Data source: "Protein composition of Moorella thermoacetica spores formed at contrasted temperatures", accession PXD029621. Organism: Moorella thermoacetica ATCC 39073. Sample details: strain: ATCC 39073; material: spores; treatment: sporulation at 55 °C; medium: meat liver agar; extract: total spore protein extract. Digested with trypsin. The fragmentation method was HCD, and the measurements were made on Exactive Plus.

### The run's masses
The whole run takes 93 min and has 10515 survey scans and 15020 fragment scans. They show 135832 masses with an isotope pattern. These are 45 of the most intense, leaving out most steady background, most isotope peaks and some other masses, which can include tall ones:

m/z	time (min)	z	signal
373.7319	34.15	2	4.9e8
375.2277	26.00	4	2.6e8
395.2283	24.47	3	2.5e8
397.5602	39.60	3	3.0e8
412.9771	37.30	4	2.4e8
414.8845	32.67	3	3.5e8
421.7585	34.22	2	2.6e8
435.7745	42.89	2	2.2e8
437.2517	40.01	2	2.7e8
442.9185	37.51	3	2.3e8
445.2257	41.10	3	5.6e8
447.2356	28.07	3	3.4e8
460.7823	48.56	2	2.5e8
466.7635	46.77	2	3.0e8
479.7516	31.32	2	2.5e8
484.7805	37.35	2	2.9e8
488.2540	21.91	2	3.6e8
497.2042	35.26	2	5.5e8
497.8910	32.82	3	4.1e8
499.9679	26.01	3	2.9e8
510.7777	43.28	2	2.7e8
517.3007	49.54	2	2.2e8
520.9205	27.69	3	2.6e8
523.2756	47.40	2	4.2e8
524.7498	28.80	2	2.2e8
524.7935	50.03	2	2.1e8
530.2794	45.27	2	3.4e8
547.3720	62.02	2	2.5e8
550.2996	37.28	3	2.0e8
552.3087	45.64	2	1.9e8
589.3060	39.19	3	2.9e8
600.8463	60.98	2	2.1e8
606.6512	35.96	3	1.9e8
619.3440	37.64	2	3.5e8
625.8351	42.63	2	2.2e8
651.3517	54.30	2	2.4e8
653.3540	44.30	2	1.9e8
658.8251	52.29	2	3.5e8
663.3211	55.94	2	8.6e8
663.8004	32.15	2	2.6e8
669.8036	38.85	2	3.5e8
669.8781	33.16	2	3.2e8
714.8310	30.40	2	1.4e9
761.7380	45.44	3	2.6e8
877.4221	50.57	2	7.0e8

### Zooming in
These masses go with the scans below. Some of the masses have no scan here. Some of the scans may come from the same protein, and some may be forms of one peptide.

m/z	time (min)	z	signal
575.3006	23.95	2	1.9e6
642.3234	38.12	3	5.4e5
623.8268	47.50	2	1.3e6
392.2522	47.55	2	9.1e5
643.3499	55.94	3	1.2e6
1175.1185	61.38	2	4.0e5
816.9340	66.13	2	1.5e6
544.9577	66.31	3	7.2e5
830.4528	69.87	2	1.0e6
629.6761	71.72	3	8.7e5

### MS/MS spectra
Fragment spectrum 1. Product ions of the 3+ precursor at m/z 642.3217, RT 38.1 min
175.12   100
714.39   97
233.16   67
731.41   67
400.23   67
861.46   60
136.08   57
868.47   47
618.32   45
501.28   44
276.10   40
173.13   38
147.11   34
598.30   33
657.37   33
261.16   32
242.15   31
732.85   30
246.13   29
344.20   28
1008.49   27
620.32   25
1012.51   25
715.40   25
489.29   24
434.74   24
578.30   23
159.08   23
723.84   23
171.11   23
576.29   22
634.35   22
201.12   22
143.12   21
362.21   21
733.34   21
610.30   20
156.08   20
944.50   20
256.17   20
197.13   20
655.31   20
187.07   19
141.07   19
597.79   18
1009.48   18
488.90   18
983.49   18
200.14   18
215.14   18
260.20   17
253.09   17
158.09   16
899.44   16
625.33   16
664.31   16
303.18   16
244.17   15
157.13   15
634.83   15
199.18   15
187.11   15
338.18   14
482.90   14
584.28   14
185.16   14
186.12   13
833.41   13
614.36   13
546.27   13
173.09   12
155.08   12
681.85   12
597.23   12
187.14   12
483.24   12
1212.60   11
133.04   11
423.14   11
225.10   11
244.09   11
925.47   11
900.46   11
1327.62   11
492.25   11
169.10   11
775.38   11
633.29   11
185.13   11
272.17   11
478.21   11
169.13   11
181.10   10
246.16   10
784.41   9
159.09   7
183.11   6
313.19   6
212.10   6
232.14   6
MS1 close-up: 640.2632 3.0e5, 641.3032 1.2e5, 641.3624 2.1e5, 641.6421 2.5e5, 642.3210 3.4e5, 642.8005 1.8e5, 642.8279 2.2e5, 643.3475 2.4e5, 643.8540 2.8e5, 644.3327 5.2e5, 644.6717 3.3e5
Candidate sequences: not identified

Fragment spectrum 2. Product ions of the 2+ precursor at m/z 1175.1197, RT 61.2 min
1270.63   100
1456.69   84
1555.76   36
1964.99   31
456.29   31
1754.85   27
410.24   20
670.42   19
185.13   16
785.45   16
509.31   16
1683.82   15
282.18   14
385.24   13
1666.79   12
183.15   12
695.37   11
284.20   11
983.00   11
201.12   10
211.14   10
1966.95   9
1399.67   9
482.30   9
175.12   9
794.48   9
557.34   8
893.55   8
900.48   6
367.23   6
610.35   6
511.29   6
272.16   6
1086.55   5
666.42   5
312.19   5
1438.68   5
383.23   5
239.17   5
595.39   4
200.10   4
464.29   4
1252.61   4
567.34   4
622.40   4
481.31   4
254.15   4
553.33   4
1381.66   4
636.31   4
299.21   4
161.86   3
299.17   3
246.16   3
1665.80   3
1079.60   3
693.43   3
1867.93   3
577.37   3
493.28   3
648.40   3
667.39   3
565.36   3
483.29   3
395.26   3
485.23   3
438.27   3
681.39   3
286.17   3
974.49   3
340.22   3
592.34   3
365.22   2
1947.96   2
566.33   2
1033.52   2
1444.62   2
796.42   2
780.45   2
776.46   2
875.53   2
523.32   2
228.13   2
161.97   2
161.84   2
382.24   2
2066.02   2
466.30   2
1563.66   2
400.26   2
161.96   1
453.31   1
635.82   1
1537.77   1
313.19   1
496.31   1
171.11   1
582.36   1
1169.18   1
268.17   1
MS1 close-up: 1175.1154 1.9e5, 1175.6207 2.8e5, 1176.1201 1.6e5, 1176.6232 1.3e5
Candidate sequences:
1. IAVTPIAQVGEPSGEDDLTPLAR | 99%
From: UPF0210 protein Moth_1377 (Moth_1377, Q2RIP9)
Interpreted peaks:
1270.63 y12+
1456.69 y14+
1555.76 y15+
1964.99 y19+
456.29 y4+
1754.85 y17+
410.24 PIAQ internal
670.42 y6+
185.13 b2+
785.45 y7+
509.31 PIAQV internal
1683.82 y16+
282.18 PIA internal
385.24 b4+
1666.79 y16-NH3+
183.15 PI-CO internal
284.20 b3+
983.00 y19++
201.12 VT internal
211.14 PI internal
1399.67 y13+
482.30 b5+
175.12 y1+
794.48 b8+
557.34 y5+
893.55 b9+
900.48 y8+
367.23 b4-H2O+
272.16 AVT internal
1086.55 y10+
666.42 b7+
312.19 TPI internal
1438.68 y14-H2O+
383.23 TPIA internal
595.39 b6+
200.10 AQ internal
464.29 b5-H2O+
1252.61 y12-H2O+
254.15 AVT-H2O internal
1381.66 y13-H2O+
299.17 AQV internal
246.16 y2+
1665.80 y16-H2O+
1079.60 b11+
1867.93 y18+
577.37 b6-H2O+
648.40 b7-H2O+
974.49 y19-NH3++
1947.96 y19-NH3+
1033.52 y20++
776.46 b8-H2O+
875.53 b9-H2O+
228.13 QV internal
2066.02 y20+
635.82 y12++
313.19 IAQ internal
171.11 AV internal

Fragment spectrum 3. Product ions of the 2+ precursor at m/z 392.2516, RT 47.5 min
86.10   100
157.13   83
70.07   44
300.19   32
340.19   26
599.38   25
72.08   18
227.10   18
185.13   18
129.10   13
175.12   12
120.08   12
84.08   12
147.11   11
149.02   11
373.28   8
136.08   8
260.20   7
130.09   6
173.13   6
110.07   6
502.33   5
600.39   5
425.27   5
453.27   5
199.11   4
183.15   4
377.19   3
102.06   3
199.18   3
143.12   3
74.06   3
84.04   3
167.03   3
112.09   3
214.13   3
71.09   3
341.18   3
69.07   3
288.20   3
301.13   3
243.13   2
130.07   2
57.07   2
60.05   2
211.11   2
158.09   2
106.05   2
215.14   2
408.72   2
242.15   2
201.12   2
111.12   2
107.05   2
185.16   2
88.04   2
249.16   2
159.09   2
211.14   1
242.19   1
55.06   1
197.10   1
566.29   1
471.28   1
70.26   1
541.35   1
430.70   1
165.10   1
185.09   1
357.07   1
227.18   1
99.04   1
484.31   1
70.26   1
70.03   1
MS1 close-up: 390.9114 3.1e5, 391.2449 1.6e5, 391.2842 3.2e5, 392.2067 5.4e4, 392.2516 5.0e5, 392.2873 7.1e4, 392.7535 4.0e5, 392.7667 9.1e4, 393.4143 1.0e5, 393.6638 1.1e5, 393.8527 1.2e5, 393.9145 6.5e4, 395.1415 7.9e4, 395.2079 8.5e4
Candidate sequences:
1. ALPELLK | 98%
From: Polysaccharide deacetylase (Moth_1057, Q2RJL8)
Interpreted peaks:
86.10 Imm-L/I
157.13 a2+
70.07 Imm-P
300.19 y5++
340.19 LPE internal
599.38 y5+
227.10 PE internal
185.13 b2+
129.10 y1-H2O+
84.08 Imm-K-NH3
147.11 y1+
373.28 y3+
260.20 y2+
130.09 y1-NH3+
502.33 y4+
453.27 LPEL internal
199.11 PE-CO internal
183.15 LP-CO internal
102.06 Imm-E
199.18 LL-CO internal
84.04 Imm-E-H2O
243.13 EL internal
215.14 EL-CO internal
211.14 LP internal
242.19 y2-H2O+
227.18 LL internal
484.31 y4-H2O+

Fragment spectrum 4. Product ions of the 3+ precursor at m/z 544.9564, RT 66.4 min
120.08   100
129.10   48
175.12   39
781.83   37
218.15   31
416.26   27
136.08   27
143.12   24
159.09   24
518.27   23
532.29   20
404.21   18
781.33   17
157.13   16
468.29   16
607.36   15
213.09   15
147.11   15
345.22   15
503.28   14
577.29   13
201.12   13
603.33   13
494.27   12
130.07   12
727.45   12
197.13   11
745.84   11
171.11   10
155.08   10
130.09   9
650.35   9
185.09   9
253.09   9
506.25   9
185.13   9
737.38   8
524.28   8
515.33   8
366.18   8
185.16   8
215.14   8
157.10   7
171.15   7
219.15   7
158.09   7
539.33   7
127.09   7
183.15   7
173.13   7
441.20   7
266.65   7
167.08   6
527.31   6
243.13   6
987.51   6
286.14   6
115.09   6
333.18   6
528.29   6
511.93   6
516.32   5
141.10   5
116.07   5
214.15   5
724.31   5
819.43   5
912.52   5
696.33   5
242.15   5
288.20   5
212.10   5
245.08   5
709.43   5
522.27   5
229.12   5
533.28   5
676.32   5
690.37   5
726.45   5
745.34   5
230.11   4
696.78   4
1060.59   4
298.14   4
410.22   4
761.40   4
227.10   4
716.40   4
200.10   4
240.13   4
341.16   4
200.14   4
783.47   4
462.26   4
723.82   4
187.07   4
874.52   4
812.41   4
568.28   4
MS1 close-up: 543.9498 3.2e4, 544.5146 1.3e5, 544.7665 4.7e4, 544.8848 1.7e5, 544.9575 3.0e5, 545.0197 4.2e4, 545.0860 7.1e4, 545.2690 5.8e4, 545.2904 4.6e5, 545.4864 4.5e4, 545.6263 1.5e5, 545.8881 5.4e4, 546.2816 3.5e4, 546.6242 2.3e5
Candidate sequences:
1. ALFNSLPEALATTER | 99%
From: UPF0210 protein Moth_1377 (Moth_1377, Q2RIP9)
Interpreted peaks:
120.08 Imm-F
175.12 y1+
157.13 a2+
577.29 y5+
506.25 y4+
185.13 b2+
158.09 y1-NH3+
987.51 y9+
690.37 y6+
761.40 y7+

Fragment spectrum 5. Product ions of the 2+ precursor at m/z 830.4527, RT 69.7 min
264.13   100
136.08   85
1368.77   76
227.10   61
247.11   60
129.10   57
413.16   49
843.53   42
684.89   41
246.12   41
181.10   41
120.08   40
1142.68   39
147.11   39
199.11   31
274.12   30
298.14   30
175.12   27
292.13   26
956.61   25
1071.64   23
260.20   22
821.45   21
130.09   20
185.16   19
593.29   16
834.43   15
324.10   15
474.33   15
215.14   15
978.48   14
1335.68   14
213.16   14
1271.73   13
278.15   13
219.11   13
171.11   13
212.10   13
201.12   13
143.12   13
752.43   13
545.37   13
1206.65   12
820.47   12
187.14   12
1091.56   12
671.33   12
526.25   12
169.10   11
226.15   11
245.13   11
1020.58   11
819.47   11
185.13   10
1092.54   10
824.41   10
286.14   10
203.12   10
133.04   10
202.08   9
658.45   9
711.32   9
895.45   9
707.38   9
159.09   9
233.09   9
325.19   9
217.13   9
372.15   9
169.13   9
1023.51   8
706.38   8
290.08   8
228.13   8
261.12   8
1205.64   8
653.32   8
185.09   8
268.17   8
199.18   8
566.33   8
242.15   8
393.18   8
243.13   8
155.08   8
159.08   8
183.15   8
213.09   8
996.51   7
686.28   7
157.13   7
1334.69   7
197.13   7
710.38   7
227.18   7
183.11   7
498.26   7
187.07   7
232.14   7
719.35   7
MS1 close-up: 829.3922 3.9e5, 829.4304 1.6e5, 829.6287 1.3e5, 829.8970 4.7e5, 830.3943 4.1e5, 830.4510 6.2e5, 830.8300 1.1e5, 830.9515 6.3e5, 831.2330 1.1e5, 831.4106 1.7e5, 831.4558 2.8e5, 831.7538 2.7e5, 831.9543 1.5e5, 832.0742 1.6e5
Candidate sequences:
1. QYPEADLGQLATIIK | 99%
From: UPF0210 protein Moth_1377 (Moth_1377, Q2RIP9)
Interpreted peaks:
264.13 a2+
136.08 Imm-Y
1368.77 y13+
129.10 y1-H2O+
413.16 PEAD internal
843.53 y8+
684.89 y13++
1142.68 y11+
147.11 y1+
274.12 b2-H2O+
298.14 PEA internal
292.13 b2+
956.61 y9+
1071.64 y10+
260.20 y2+
821.45 parent-H2O++
130.09 y1-NH3+
474.33 y4+
1271.73 y12+
545.37 y5+
526.25 PEADL internal
286.14 DLG internal
658.45 y6+
372.15 b3-NH3+
686.28 b6-H2O+

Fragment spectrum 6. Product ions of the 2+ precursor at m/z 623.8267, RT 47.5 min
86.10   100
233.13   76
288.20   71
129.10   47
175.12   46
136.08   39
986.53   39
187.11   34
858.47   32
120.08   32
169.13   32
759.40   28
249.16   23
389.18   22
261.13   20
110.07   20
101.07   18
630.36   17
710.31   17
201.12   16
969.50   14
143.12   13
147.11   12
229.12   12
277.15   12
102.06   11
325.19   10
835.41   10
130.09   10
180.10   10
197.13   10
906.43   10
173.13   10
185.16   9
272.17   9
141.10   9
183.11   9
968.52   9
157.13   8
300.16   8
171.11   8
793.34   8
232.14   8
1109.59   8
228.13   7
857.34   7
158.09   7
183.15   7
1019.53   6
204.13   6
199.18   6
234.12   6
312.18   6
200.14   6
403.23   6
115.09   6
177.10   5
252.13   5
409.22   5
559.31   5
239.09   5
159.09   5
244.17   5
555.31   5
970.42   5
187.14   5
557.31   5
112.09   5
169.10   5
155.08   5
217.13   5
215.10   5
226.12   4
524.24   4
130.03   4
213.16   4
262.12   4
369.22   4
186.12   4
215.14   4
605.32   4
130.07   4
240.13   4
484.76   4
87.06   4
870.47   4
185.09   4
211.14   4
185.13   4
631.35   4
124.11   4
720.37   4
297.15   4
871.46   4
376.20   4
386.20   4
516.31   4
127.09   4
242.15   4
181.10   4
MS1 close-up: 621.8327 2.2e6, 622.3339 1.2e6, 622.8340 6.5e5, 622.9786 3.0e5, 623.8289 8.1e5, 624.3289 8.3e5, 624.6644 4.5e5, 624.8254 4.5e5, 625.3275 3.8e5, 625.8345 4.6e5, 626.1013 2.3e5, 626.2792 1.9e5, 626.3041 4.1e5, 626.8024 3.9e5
Candidate sequences:
1. M(+15.99)IQVENLDIR | 99%
From: UPF0210 protein Moth_1377 (Moth_1377, Q2RIP9)
Interpreted peaks:
86.10 Imm-L/I
233.13 a2+
288.20 y2+
175.12 y1+
986.53 y8+
858.47 y7+
759.40 y6+
389.18 b3+
261.13 b2+
101.07 Imm-Q
630.36 y5+
201.12 VE-CO internal
969.50 y8-NH3+
229.12 VE internal
102.06 Imm-E
325.19 b3-CH4SO+
197.13 b2-CH4SO+
968.52 y8-H2O+
228.13 QV internal
158.09 y1-NH3+
200.14 QV-CO internal
403.23 y3+
112.09 Imm-R-NH3
484.76 y8-H2O++
87.06 Imm-N
386.20 y3-NH3+
516.31 y4+
242.15 IQ internal

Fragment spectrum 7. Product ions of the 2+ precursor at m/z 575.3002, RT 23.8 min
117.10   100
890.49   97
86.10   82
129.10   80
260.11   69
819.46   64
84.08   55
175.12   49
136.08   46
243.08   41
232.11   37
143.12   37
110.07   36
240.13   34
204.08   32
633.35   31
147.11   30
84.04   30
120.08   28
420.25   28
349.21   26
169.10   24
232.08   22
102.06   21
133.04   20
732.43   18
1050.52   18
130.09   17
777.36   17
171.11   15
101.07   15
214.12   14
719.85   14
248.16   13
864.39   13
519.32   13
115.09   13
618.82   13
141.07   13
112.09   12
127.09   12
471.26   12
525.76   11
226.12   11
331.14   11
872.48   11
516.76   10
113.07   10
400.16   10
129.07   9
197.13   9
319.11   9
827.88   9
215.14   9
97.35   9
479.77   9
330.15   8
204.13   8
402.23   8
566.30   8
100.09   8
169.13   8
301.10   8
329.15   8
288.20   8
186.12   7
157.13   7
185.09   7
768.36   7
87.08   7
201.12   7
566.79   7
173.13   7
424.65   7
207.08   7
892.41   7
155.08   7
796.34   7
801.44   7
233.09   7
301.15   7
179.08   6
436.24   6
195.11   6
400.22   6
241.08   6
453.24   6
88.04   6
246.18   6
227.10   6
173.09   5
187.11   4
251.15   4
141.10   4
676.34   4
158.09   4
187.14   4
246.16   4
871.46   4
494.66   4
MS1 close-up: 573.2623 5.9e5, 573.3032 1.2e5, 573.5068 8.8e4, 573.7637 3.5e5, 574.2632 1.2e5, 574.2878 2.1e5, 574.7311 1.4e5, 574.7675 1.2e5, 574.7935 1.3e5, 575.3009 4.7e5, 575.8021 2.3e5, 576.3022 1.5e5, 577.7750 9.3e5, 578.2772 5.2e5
Candidate sequences:
1. VC(+57.02)ASVNVATTK | 99%
From: UPF0210 protein Moth_1377 (Moth_1377, Q2RIP9)
Interpreted peaks:
890.49 y9+
129.10 y1-H2O+
260.11 b2+
819.46 y8+
84.08 Imm-K-NH3
232.11 a2+
633.35 y6+
147.11 y1+
420.25 y4+
349.21 y3+
133.04 Imm-C(cam)
732.43 y7+
1050.52 y10+
130.09 y1-NH3+
248.16 y2+
519.32 y5+
525.76 y10++
331.14 b3+
872.48 y9-H2O+
516.76 y10-H2O++
400.16 b4-H2O+
319.11 C(+57.02)AS internal
402.23 y4-H2O+
566.30 parent-H2O++
301.10 C(+57.02)AS-H2O internal
566.79 parent-NH3++
801.44 y8-H2O+
301.15 SVN internal
400.22 SVNV internal

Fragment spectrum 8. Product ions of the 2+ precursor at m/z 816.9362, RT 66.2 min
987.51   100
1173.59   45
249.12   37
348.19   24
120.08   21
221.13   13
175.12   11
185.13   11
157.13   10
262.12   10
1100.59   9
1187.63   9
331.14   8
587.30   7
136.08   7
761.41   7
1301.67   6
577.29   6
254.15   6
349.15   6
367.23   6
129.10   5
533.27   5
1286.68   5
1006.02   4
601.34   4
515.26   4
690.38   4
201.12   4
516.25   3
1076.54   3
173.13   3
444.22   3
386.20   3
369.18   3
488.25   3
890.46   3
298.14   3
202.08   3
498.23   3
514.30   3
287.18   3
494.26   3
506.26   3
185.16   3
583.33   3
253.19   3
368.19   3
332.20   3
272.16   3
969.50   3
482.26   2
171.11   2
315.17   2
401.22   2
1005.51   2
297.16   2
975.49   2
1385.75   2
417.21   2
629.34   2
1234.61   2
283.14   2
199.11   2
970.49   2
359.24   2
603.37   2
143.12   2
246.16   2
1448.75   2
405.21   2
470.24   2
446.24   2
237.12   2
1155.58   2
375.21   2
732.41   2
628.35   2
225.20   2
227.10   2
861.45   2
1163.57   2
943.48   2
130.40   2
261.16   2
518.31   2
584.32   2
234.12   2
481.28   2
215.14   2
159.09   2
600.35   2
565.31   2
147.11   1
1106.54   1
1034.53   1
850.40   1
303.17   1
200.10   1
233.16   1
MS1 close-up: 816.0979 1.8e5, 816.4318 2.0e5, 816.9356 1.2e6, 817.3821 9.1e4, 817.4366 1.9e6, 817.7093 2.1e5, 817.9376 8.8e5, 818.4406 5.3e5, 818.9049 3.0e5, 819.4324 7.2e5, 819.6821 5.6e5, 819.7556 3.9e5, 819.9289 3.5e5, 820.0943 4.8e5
The same neutral mass as scan 4, at another charge and at about the same time. Recurring here: scan 4's b2+, y1+, y4+, y5+, y6+, y7+ and y9+.
Candidate sequences:
1. ALFNSLPEALATTER | 99%
From: UPF0210 protein Moth_1377 (Moth_1377, Q2RIP9)
Interpreted peaks:
987.51 y9+
120.08 Imm-F
175.12 y1+
185.13 b2+
157.13 a2+
262.12 FN internal
1100.59 y10+
1187.63 y11+
331.14 FNS-H2O internal
761.41 y7+
1301.67 y12+
577.29 y5+
349.15 FNS internal
533.27 b5+
515.26 b5-H2O+
690.38 y6+
201.12 SL internal
516.25 b5-NH3+
173.13 SL-CO internal
488.25 y4-H2O+
890.46 y8+
298.14 PEA internal
202.08 NS internal
494.26 y9++
506.26 y4+
332.20 b3+
969.50 y9-H2O+
482.26 PEALA internal
315.17 NSL internal
297.16 NSL-H2O internal
629.34 b6-NH3+
199.11 PE-CO internal
970.49 y9-NH3+
1448.75 y13+
405.21 y3+
446.24 b4+
628.35 b6-H2O+
227.10 PE internal
943.48 b9+
261.16 LF internal
234.12 FN-CO internal
233.16 LF-CO internal

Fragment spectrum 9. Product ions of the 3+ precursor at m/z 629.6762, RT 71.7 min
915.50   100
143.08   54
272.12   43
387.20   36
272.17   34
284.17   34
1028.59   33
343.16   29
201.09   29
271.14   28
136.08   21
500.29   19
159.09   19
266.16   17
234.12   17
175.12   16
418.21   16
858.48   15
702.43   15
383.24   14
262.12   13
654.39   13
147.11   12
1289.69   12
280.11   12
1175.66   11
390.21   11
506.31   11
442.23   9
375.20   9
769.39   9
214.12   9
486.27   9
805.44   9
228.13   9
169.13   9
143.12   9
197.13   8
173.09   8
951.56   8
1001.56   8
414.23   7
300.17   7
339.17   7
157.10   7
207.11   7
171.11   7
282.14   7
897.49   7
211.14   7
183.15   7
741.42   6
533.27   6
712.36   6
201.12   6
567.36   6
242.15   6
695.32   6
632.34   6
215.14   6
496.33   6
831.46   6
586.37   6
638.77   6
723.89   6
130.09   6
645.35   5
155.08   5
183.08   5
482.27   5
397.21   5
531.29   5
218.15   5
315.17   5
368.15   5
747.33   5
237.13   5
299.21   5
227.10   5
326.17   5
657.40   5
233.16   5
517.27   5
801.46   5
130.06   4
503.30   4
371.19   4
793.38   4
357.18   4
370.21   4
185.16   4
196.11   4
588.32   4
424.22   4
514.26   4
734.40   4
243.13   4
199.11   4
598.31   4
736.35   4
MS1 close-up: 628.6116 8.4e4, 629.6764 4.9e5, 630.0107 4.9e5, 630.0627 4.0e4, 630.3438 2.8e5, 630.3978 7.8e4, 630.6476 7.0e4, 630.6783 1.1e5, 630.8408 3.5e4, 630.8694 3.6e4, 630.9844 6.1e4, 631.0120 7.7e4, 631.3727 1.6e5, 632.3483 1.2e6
Candidate sequences:
1. AAEAVGVNFIGGFSALVHK | 99%
From: UPF0210 protein Moth_1377 (Moth_1377, Q2RIP9)
Interpreted peaks:
915.50 y9+
143.08 b2+
272.12 b3+
284.17 y2+
1028.59 y10+
343.16 b4+
271.14 GVN internal
266.16 y2-H2O+
418.21 GVNF internal
858.48 y8+
383.24 y3+
262.12 GGF internal
654.39 y6+
147.11 y1+
1289.69 y12+
1175.66 y11+
442.23 b5+
375.20 NFI internal
228.13 AVG internal
414.23 a5+
897.49 y9-H2O+
712.36 b8+
567.36 y5+
496.33 y4+
130.09 y1-NH3+
645.35 y12++
315.17 a4+
801.46 y7+
371.19 AEAV internal
357.18 EAVG internal
370.21 VGVN internal
424.22 b5-H2O+

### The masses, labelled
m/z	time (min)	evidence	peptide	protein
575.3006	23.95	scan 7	VC(+57.02)ASVNVATTK	UPF0210 protein Moth_1377 (Q2RIP9)
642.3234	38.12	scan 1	unknown	-
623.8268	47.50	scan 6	M(+15.99)IQVENLDIR	UPF0210 protein Moth_1377 (Q2RIP9)
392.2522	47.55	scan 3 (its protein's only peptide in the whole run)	ALPELLK	Polysaccharide deacetylase (Q2RJL8) (rests on one peptide)
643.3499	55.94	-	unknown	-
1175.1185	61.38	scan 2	IAVTPIAQVGEPSGEDDLTPLAR	UPF0210 protein Moth_1377 (Q2RIP9)
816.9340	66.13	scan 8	ALFNSLPEALATTER	UPF0210 protein Moth_1377 (Q2RIP9)
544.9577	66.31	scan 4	ALFNSLPEALATTER	UPF0210 protein Moth_1377 (Q2RIP9)
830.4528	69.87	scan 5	QYPEADLGQLATIIK	UPF0210 protein Moth_1377 (Q2RIP9)
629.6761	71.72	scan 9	AAEAVGVNFIGGFSALVHK	UPF0210 protein Moth_1377 (Q2RIP9)

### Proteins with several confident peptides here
- Scans 2, 4, 5, 6, 7, 8 and 9: 6 peptides of UPF0210 protein Moth_1377 (Moth_1377, Q2RIP9). These scans cover residues 18-27, 81-103, 108-126, 134-159 and 235-249 of its 457 residues.